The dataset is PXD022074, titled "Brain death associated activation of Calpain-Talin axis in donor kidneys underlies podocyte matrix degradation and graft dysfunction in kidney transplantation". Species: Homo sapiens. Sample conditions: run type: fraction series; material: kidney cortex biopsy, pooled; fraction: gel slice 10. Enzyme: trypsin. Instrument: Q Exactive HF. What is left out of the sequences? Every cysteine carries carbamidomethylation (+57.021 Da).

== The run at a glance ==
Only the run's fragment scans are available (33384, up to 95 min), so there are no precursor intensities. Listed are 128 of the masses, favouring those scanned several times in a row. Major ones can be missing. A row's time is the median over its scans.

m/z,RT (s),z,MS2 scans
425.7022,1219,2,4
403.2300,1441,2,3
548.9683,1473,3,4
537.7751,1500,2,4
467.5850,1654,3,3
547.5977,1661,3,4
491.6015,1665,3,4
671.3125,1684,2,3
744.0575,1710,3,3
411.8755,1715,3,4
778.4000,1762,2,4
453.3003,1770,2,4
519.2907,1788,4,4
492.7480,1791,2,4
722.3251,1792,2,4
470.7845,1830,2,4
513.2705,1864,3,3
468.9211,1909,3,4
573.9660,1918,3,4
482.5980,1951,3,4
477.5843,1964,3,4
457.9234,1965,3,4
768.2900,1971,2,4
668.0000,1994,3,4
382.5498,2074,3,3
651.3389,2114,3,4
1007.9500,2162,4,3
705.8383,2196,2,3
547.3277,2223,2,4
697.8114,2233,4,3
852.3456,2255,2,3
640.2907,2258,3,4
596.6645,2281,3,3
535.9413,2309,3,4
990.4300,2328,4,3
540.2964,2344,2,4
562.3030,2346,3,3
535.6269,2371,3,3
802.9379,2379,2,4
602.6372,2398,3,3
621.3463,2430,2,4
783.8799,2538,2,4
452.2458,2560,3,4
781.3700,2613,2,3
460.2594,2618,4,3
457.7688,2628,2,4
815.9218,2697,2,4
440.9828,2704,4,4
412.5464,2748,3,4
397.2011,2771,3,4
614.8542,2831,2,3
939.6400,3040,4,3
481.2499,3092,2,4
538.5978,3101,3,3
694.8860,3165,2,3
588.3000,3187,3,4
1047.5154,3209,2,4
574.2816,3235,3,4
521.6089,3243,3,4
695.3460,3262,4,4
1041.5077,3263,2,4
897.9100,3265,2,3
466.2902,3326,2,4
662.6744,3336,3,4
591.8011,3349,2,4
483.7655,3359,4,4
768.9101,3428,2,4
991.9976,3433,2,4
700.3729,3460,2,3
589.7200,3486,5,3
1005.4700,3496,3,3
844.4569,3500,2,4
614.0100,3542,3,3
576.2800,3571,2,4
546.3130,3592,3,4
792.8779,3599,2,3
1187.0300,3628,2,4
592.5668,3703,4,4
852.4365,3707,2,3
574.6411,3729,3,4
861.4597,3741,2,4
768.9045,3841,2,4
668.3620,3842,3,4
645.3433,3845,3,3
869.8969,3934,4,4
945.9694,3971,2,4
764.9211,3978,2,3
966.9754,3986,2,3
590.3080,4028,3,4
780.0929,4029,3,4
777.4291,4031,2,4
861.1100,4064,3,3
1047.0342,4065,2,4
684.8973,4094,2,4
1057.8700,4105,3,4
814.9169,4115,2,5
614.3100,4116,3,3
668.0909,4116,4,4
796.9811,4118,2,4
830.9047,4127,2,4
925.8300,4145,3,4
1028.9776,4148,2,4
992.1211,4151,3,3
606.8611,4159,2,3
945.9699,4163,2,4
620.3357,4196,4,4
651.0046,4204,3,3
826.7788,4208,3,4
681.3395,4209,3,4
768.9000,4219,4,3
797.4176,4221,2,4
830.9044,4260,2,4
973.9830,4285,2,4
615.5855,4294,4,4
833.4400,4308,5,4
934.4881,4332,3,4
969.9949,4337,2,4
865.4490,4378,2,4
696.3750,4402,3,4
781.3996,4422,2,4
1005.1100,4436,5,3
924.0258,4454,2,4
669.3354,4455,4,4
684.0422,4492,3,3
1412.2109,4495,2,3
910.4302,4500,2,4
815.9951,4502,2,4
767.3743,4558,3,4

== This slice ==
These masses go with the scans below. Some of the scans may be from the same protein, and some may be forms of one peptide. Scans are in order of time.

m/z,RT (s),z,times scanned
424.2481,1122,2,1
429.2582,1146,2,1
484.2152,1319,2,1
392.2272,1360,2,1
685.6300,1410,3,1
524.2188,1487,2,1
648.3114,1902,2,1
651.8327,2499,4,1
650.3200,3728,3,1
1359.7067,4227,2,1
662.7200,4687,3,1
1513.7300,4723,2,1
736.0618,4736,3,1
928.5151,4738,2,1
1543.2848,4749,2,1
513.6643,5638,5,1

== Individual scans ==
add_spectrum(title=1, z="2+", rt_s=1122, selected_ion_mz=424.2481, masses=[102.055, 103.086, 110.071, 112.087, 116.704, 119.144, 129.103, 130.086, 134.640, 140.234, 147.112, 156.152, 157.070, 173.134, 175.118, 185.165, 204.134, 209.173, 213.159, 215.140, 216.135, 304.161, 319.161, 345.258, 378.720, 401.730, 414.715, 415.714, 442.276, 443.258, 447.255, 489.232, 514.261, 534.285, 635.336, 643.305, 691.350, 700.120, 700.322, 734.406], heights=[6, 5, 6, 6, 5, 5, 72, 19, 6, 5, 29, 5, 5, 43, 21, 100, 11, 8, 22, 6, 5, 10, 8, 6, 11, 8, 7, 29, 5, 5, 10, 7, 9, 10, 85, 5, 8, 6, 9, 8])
Sequences that fit:
1. LVTSKGDK - 0.99
From: Fibrinogen alpha chain (FGA, P02671)
Peak identities: 129.103 y1-H2O; 130.086 y1-NH3; 147.112 y1; 185.165 a2; 213.159 b2; 216.135 internal-SK; 319.161 y3; 447.255 y4; 534.285 y5; 635.336 y6; 734.406 y7

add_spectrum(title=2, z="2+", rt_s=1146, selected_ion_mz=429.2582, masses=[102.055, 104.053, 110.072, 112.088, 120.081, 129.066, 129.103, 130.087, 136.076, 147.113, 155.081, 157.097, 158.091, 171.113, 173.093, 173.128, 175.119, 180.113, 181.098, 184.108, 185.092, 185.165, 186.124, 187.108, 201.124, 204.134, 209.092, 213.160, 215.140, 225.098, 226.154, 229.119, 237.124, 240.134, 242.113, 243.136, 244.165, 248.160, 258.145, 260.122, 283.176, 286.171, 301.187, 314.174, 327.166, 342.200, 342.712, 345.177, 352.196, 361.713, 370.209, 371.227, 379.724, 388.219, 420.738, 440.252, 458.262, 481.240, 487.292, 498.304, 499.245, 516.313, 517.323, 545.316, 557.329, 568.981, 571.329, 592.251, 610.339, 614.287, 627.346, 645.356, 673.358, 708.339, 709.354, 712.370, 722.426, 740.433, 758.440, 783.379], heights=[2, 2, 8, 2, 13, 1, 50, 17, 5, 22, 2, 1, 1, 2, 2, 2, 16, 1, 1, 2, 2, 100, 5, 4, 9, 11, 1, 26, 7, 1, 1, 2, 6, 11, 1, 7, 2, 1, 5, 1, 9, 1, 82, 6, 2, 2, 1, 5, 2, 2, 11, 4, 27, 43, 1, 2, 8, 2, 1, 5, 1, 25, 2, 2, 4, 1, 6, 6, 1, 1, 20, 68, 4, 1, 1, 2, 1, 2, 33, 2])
Sequences that fit:
1. VLEKSPGK - 0.99
From: Methyl-CpG-binding protein 2 (MECP2, P51608)
Peak identities: 102.055 Imm-E; 129.103 y1-H2O; 130.087 y1-NH3; 147.113 y1; 155.081 internal-PG; 157.097 internal-SP-CO; 185.092 internal-SP; 185.165 a2; 186.124 y2-H2O; 187.108 y2-NH3; 204.134 y2; 213.160 b2; 215.140 internal-LE-CO; 240.134 internal-EK-H2O; 242.113 internal-SPG; 243.136 internal-LE; 258.145 internal-EK; 283.176 y3-H2O; 301.187 y3; 314.174 y6-H2O^2; 327.166 internal-EKS-H2O; 342.200 b3; 345.177 internal-EKS; 370.209 y4-H2O; 371.227 internal-LEK; 379.724 y7^2; 388.219 y4; 458.262 internal-LEKS; 498.304 y5-H2O; 516.313 y5; 557.329 b5; 627.346 y6-H2O; 645.356 y6; 740.433 y7-H2O; 758.440 y7

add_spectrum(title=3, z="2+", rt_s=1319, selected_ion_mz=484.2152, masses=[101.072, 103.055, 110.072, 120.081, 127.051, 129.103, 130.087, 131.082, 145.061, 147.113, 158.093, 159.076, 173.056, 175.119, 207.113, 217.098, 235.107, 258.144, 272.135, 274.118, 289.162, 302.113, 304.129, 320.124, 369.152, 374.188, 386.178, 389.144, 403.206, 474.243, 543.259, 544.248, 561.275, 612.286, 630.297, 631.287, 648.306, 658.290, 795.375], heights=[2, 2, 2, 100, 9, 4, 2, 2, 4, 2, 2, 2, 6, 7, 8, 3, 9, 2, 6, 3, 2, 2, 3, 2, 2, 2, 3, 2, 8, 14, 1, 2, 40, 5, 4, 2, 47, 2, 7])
Sequences that fit:
1. GDFSSANNR - 0.99
From: Fibrinogen alpha chain (FGA, P02671)
Peak identities: 120.081 Imm-F; 131.082 internal-SA-CO; 145.061 a2; 158.093 y1-NH3; 159.076 internal-SA; 173.056 b2; 175.119 y1; 207.113 internal-FS-CO; 217.098 internal-FS-H2O; 235.107 internal-FS; 272.135 y2-NH3; 289.162 y2; 302.113 b3-H2O; 320.124 b3; 386.178 y3-NH3; 389.144 b4-H2O; 403.206 y3; 474.243 y4; 543.259 y5-H2O; 544.248 y5-NH3; 561.275 y5; 630.297 y6-H2O; 648.306 y6; 795.375 y7

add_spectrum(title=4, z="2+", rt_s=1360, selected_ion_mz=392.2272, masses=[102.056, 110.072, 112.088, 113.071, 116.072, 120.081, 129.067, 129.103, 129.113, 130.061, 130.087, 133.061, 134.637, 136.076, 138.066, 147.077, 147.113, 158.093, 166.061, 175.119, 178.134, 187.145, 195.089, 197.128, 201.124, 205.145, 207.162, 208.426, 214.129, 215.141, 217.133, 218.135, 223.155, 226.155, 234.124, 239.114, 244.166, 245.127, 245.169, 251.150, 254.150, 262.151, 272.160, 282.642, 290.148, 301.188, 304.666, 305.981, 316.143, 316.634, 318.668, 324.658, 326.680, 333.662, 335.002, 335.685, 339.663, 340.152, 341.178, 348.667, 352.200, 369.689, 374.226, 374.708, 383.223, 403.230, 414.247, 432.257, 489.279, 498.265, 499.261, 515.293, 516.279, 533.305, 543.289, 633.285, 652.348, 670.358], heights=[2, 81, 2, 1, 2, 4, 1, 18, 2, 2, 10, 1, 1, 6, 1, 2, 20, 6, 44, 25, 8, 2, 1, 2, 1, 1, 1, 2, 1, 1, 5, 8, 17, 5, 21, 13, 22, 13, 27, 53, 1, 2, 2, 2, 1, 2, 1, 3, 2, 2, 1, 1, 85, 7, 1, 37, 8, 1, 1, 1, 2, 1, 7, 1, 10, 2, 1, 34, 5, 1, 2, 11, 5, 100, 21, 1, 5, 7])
Sequences that fit:
1. IHTGLSR - 0.95
From: 2-oxoglutarate dehydrogenase-like, mitochondrial (OGDHL, Q9ULD0)
Peak identities: 110.072 Imm-H; 112.088 Imm-R-NH3; 129.113 Imm-R; 158.093 y1-NH3; 175.119 y1; 201.124 internal-LS; 223.155 a2; 239.114 internal-HT; 245.127 y2-NH3; 251.150 b2; 254.150 internal-TGL-H2O; 262.151 y2; 272.160 internal-TGL; 326.680 y6-H2O^2; 335.685 y6^2; 352.200 b3; 383.223 precursor-H2O^2; 414.247 y4-H2O; 432.257 y4; 515.293 y5-H2O; 516.279 y5-NH3; 533.305 y5; 652.348 y6-H2O; 670.358 y6

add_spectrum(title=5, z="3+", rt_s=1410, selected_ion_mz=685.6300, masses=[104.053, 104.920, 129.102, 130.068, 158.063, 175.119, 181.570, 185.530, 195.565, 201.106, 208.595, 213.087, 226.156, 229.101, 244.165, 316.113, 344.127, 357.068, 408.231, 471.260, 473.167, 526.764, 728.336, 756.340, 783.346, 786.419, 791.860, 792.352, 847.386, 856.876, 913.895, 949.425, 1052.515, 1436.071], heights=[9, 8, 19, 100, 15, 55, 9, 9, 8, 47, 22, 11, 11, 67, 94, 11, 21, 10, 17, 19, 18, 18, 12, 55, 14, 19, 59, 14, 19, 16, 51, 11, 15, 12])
Sequences that fit:
1. [Delta:H(2)C(2)]-MADEAGSEADHEGTHSTKR - 0.40
From: Fibrinogen alpha chain (FGA, P02671), if the peptide is right
Peak identities: 104.053 Imm-M; 130.068 a1; 158.063 b1; 175.119 y1; 201.106 a2; 229.101 b2; 316.113 internal-ADE; 344.127 b3; 473.167 b4; 526.764 y9^2; 756.340 y14^2; 783.346 y15-NH3^2; 786.419 y7; 791.860 y15^2; 847.386 y16-H2O^2; 913.895 y17^2; 949.425 y18^2; 1052.515 y9

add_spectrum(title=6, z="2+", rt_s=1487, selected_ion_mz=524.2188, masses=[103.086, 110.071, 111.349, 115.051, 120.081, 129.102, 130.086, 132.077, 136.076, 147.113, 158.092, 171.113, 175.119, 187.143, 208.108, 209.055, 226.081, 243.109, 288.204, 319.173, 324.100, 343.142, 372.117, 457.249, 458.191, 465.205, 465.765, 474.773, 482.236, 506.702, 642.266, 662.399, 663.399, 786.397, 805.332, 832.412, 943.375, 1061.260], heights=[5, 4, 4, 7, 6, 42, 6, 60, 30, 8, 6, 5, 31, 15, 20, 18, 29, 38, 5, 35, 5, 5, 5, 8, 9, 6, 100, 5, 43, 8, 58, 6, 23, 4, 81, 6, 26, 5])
Sequences that fit:
1. NQYCYGSR - 0.99
From: FAST kinase domain-containing protein 5, mitochondrial (FASTKD5, Q7L8L6)
Peak identities: 136.076 Imm-Y; 158.092 y1-NH3; 175.119 y1; 226.081 b2-NH3; 243.109 b2; 319.173 y3; 324.100 internal-YC; 458.191 y7-H2O^2; 465.205 y4-NH3; 482.236 y4; 642.266 y5; 805.332 y6

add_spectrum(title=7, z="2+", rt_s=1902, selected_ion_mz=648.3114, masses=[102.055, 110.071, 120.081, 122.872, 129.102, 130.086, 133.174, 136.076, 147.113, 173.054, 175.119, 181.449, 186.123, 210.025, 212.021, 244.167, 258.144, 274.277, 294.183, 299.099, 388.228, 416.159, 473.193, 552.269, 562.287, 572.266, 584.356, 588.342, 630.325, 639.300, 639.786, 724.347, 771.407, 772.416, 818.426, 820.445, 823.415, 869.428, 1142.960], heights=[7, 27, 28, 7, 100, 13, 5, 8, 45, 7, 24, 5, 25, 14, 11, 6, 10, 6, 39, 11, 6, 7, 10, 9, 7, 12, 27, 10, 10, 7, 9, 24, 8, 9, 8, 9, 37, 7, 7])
Sequences that fit:
1. N[Deamidated]GDGKVTAEEFK - 0.98
From: Peptidyl-prolyl cis-trans isomerase FKBP9 (FKBP9, O95302) (or a close relative)
Peak identities: 102.055 Imm-E; 120.081 Imm-F; 129.102 y1-H2O; 130.086 y1-NH3; 147.113 y1; 173.054 b2; 294.183 y2; 473.193 b5; 552.269 y4; 562.287 y10^2; 572.266 b6; 639.300 precursor-H2O^2; 639.786 precursor-NH3^2; 724.347 y6; 823.415 y7

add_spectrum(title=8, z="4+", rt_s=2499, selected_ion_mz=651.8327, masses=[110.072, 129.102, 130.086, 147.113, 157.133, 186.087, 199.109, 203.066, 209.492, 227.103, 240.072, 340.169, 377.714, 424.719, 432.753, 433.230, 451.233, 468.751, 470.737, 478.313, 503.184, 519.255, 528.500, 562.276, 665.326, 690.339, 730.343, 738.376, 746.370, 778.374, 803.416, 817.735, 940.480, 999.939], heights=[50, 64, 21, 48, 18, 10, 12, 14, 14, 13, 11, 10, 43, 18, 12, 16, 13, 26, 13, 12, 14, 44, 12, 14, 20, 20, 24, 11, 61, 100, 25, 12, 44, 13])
Sequences that fit:
1. HKLVSDGQALPEM[Oxidation]EIHLQTNAEK - 0.90
From: Heat shock protein 75 kDa, mitochondrial (TRAP1, Q12931)
Peak identities: 110.072 Imm-H; 129.102 y1-H2O; 130.086 y1-NH3; 147.113 y1; 186.087 internal-GQ; 199.109 internal-PE-CO; 203.066 internal-SD; 227.103 internal-PE; 424.719 b8-NH3^2; 433.230 b8^2; 468.751 b9^2; 470.737 y8^2; 478.313 b4; 519.255 y13^3; 562.276 y5; 665.326 y11^2; 690.339 y6; 746.370 y13-CH4SO^2; 778.374 y13^2; 803.416 y7; 940.480 y8

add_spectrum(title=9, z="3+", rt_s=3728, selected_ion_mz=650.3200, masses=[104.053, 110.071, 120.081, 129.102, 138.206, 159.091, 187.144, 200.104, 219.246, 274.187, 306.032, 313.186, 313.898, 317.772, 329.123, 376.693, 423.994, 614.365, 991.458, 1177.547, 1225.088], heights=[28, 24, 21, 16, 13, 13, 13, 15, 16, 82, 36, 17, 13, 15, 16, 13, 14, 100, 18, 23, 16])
Sequences that fit:
1. MNTLQAIWMMDPKDVR - 0.90
From: Heat shock protein 75 kDa, mitochondrial (TRAP1, Q12931)
Peak identities: 104.053 Imm-M; 159.091 Imm-W; 200.104 internal-QA; 274.187 y2; 313.186 internal-LQA; 329.123 b3-H2O; 614.365 y5; 991.458 y8; 1177.547 y9

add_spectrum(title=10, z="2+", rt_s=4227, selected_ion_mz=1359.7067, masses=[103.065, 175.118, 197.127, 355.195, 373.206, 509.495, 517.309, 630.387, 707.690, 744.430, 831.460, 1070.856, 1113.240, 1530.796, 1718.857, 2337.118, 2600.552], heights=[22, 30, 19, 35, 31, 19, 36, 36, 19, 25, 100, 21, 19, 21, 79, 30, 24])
Sequences that fit:
1. GTITIQDTGIGMTQEELVSNLGTIAR - 0.90
From: Heat shock protein 75 kDa, mitochondrial (TRAP1, Q12931)
Peak identities: 175.118 y1; 355.195 b4-H2O; 373.206 b4; 517.309 y5; 630.387 y6; 744.430 y7; 831.460 y8; 1530.796 y14; 1718.857 y16

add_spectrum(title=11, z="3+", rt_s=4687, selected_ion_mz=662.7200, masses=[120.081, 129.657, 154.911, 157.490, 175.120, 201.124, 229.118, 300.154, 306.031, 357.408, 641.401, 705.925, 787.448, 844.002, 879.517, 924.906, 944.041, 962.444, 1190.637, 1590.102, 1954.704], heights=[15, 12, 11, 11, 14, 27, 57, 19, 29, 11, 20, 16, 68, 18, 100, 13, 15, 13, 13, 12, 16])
Sequences that fit:
1. VEALYELLRDQVLGVLR - 0.90
From: Tumor necrosis factor alpha-induced protein 2 (TNFAIP2, Q03169)
Peak identities: 175.120 y1; 201.124 a2; 229.118 b2; 300.154 b3; 641.401 y11^2; 705.925 y12^2; 787.448 y13^2; 844.002 y14^2; 879.517 y15^2; 944.041 y16^2

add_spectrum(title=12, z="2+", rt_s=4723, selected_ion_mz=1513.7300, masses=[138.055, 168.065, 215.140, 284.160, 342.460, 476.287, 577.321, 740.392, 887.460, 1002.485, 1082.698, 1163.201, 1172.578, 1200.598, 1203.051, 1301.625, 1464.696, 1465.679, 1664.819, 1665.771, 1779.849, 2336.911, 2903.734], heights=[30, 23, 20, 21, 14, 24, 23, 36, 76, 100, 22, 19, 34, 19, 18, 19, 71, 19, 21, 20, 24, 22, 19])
Sequences that fit:
1. TLSSSTQAN[Deamidated]LEIDSLYEGIDFYTSITR selected as M+1 - 0.50
2. TLSSSTQANLEIDSLYEGIDFYTSITR selected as M+2 - 0.25
3. TLSSSTQ[Deamidated]ANLEIDSLYEGIDFYTSITR selected as M+1 - 0.15
From: Heat shock 70 kDa protein 1-like (HSPA1L, P34931)
Peak identities under the best match: 215.140 b2; 284.160 b3-H2O; 476.287 y4; 577.321 y5; 740.392 y6; 887.460 y7; 1002.485 y8; 1172.578 y10; 1301.625 y11; 1464.696 y12; 1664.819 y14; 1779.849 y15

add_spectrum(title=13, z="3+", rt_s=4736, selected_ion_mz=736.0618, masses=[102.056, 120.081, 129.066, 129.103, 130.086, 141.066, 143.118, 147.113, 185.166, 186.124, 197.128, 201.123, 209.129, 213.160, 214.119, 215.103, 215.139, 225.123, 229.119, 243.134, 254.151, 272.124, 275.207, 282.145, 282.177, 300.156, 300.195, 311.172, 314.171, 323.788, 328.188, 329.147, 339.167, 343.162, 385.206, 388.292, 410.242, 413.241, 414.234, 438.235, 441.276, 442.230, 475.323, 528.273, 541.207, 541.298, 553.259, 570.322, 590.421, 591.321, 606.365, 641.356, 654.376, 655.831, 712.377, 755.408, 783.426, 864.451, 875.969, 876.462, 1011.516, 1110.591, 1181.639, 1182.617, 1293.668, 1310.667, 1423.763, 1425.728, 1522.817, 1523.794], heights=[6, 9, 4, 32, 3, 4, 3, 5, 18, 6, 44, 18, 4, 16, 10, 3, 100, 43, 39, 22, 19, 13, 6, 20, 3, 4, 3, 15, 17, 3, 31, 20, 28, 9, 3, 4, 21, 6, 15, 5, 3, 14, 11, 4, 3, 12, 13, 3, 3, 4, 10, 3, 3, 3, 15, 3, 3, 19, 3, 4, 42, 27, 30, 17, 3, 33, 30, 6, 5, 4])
Sequences that fit:
1. ELGGVDLVIEAVFEEMSLKK - 0.99
From: Peroxisomal bifunctional enzyme (EHHADH, Q08426)
Peak identities: 102.056 a1; 120.081 Imm-F; 129.103 y1-H2O; 130.086 y1-NH3; 147.113 y1; 185.166 internal-LV-CO; 201.123 internal-SL; 213.160 internal-LV; 214.119 internal-GGV; 215.103 internal-VD; 215.139 a2; 225.123 b2-H2O; 229.119 internal-DL; 243.134 b2; 272.124 internal-GVD; 275.207 y2; 282.145 b3-H2O; 300.156 b3; 314.171 internal-IEA; 328.188 internal-VDL; 329.147 internal-GGVD; 339.167 b4-H2O; 385.206 internal-GVDL; 388.292 y3; 413.241 internal-VIEA; 438.235 b5-H2O; 475.323 y4; 553.259 b6-H2O; 591.321 y10^2; 606.365 y5; 655.831 y11^2; 712.377 y12^2; 783.426 b8; 864.451 y7; 875.969 y15^2; 1011.516 y8; 1110.591 y9; 1181.639 y10; 1310.667 y11; 1423.763 y12; 1522.817 y13

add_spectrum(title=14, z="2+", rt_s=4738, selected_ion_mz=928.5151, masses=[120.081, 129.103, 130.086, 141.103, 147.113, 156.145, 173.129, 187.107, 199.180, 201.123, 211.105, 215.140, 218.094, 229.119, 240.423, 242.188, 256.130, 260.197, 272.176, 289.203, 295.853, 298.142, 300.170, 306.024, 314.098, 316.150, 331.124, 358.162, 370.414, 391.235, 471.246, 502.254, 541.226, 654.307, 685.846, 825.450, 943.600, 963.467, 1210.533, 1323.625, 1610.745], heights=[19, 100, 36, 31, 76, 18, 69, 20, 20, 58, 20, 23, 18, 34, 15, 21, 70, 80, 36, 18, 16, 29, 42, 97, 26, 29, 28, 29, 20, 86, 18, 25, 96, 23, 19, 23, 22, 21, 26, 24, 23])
Sequences that fit:
1. [Gln->pyro-Glu]-QVSQDLMQKLESLILK - 0.99
From: FAST kinase domain-containing protein 5, mitochondrial (FASTKD5, Q7L8L6)
Peak identities: 129.103 y1-H2O; 130.086 y1-NH3; 147.113 y1; 211.105 b2; 242.188 y2-H2O; 260.197 y2; 298.142 b3; 331.124 internal-SQD; 541.226 b5; 654.307 b6; 685.846 b12^2; 943.600 y8

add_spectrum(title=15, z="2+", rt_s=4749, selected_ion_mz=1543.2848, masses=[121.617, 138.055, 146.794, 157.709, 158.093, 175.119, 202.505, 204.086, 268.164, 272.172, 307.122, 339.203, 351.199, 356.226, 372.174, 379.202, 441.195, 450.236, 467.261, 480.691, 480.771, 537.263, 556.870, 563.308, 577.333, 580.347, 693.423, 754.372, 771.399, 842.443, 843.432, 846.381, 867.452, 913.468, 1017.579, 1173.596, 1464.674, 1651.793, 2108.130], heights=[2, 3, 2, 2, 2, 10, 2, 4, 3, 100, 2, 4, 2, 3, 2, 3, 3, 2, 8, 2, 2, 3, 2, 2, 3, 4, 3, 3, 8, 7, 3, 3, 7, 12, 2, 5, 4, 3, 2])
Sequences that fit:
1. ASEPGLAQLLVDQIYENAM[Oxidation]IAAGLVDDPR - 0.90
From: Heat shock protein 75 kDa, mitochondrial (TRAP1, Q12931)
Peak identities: 158.093 y1-NH3; 175.119 y1; 268.164 internal-PGL; 272.172 y2; 339.203 internal-PGLA; 467.261 internal-PGLAQ; 537.263 b6-H2O; 580.347 internal-PGLAQL; 754.372 b8; 771.399 y7; 842.443 y8; 867.452 b9; 913.468 y9; 1173.596 y11

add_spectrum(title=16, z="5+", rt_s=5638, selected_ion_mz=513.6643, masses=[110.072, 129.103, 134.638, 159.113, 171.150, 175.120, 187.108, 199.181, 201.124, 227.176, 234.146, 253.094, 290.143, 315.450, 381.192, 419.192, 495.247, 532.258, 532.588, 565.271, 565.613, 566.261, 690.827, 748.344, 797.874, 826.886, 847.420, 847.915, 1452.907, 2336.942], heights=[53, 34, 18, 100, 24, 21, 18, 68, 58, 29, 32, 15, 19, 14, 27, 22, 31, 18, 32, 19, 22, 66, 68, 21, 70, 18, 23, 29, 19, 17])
Sequences that fit:
1. LISVETDIVVDHYKEEKFEDR - 0.90
From: Heat shock protein 75 kDa, mitochondrial (TRAP1, Q12931)
Peak identities: 110.072 Imm-H; 159.113 internal-SV-CO; 175.120 y1; 187.108 internal-SV; 199.181 a2; 201.124 internal-IS; 227.176 b2; 253.094 internal-DH; 290.143 y2; 419.192 y3; 532.258 y12^3; 532.588 y12^3 13C; 565.271 y13^3; 566.261 y4; 690.827 y10^2; 748.344 y11^2; 797.874 y12^2; 847.420 y13^2; 847.915 y13^2 13C

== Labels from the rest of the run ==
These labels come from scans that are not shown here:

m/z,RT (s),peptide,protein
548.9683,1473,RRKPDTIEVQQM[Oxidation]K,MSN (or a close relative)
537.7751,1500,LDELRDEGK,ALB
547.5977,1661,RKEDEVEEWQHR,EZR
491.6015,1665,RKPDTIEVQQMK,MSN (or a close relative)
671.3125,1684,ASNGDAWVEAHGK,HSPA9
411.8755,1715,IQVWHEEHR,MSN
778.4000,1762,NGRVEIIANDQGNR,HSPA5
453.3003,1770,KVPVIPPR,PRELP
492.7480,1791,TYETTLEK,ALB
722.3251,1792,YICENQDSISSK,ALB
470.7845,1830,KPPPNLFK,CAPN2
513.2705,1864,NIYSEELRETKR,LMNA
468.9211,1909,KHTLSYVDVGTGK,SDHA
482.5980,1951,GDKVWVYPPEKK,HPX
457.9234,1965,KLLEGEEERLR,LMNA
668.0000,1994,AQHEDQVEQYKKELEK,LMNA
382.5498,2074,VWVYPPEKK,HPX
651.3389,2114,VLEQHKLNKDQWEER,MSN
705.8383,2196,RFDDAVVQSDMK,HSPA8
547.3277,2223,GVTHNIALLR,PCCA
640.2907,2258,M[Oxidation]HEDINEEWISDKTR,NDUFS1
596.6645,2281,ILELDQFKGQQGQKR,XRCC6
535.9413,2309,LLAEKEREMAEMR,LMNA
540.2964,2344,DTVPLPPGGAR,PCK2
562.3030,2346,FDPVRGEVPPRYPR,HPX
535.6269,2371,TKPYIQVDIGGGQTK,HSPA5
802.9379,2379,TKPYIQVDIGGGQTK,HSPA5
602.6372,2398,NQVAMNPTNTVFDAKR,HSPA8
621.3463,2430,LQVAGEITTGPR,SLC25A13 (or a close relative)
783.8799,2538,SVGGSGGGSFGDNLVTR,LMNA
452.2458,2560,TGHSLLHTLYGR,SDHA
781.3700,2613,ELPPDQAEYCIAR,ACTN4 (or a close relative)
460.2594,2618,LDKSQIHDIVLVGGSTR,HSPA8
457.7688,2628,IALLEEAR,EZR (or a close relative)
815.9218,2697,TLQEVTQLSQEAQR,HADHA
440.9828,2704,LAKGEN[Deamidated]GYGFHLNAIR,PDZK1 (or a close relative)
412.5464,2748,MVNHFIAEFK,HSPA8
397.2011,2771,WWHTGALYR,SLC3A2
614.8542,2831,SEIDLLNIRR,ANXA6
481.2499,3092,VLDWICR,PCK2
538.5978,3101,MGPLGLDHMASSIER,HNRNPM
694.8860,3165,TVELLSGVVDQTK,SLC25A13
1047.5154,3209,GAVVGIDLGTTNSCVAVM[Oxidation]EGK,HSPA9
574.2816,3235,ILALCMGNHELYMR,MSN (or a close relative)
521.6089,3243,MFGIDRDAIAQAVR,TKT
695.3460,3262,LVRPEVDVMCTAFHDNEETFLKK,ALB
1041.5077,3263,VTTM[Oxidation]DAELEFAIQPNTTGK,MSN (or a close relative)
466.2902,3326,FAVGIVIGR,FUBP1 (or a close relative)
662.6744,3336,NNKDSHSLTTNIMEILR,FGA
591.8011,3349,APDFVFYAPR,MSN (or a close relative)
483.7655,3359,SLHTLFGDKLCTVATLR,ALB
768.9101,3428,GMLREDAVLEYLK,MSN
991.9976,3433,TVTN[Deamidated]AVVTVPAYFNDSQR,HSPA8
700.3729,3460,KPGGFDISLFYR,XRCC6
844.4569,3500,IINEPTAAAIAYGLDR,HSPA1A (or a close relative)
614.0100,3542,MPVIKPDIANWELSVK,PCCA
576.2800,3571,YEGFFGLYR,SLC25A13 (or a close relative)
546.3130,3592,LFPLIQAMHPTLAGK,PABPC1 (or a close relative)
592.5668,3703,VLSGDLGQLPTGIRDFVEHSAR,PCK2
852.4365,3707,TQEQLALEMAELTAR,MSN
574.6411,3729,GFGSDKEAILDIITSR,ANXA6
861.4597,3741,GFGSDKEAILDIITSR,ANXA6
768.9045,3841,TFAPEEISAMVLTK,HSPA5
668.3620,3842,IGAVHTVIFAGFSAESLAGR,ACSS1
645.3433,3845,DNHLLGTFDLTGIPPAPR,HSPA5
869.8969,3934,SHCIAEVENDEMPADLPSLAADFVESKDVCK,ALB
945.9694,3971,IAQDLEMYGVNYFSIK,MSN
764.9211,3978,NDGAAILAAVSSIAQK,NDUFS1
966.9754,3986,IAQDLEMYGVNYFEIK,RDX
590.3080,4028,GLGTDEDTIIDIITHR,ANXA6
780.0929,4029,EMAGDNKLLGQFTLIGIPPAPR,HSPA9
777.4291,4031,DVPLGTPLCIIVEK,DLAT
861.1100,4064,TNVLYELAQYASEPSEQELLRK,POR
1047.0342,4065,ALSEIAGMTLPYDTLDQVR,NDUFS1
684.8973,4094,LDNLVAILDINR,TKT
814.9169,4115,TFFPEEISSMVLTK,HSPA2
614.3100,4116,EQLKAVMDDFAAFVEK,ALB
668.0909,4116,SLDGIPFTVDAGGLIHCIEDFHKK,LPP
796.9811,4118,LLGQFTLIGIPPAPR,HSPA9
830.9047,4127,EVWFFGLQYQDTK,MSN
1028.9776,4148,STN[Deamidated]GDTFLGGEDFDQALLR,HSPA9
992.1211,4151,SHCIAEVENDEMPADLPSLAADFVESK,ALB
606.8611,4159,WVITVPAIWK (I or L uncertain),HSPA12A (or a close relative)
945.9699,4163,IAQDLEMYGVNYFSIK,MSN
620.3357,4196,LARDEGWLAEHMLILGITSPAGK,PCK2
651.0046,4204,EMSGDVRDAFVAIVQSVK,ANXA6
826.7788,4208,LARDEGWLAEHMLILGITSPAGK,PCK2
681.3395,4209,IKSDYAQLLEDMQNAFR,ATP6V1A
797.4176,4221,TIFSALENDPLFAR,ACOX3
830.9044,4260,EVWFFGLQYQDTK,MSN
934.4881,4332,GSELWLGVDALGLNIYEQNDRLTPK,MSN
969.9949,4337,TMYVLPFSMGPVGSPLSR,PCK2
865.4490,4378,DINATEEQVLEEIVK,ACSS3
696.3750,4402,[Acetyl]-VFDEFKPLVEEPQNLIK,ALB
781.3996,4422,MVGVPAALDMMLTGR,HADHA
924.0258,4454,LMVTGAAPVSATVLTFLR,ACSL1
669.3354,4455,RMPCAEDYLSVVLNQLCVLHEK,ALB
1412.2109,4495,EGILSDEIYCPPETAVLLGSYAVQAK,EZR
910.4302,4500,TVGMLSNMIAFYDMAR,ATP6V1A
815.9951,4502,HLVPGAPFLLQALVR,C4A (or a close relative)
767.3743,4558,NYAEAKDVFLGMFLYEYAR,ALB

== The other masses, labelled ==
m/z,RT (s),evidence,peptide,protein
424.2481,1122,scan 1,LVTSKGDK,FGA
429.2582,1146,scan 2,VLEKSPGK,MECP2
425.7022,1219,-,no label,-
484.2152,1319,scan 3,GDFSSANNR,FGA
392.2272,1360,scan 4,IHTGLSR,OGDHL
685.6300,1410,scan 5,[Delta:H(2)C(2)]-MADEAGSEADHEGTHSTKR (only a guess),"FGA, if the peptide is right"
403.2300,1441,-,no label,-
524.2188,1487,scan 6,NQYCYGSR,FASTKD5
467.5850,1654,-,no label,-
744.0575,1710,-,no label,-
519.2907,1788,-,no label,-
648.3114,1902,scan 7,N[Deamidated]GDGKVTAEEFK,FKBP9 (or a close relative)
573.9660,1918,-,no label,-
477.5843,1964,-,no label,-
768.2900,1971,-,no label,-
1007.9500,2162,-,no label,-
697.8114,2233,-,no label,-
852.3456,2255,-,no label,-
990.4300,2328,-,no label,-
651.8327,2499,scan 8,HKLVSDGQALPEM[Oxidation]EIHLQTNAEK,TRAP1
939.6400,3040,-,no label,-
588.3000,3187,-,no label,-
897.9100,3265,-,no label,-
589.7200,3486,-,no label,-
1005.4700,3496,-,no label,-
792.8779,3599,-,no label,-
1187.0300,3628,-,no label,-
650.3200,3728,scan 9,MNTLQAIWMMDPKDVR,TRAP1
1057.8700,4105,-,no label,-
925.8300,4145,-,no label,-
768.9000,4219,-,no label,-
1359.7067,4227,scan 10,GTITIQDTGIGMTQEELVSNLGTIAR,TRAP1
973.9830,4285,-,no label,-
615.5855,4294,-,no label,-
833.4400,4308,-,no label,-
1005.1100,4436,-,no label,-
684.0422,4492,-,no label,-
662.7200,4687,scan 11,VEALYELLRDQVLGVLR,TNFAIP2
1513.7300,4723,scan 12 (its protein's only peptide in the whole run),TLSSSTQAN[Deamidated]LEIDSLYEGIDFYTSITR selected as M+1 (uncertain),HSPA1L (rests on one peptide)
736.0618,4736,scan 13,ELGGVDLVIEAVFEEMSLKK,EHHADH
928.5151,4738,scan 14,[Gln->pyro-Glu]-QVSQDLMQKLESLILK,FASTKD5
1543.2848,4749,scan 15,ASEPGLAQLLVDQIYENAM[Oxidation]IAAGLVDDPR,TRAP1
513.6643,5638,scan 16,LISVETDIVVDHYKEEKFEDR,TRAP1

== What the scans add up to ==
- Scans 1 and 3: 2 peptides of Fibrinogen alpha chain (FGA, P02671). These scans cover residues 115-123 and 433-440 of its 866 residues. Scan 5 may belong here too.
- Scans 6 and 14: 2 peptides of FAST kinase domain-containing protein 5, mitochondrial (FASTKD5, Q7L8L6). These scans cover residues 293-308 and 705-712 of its 764 residues.
- Scans 8, 9, 10, 15 and 16: 5 peptides of Heat shock protein 75 kDa, mitochondrial (TRAP1, Q12931). These scans cover residues 129-177, 292-307, 547-567 and 659-687 of its 704 residues.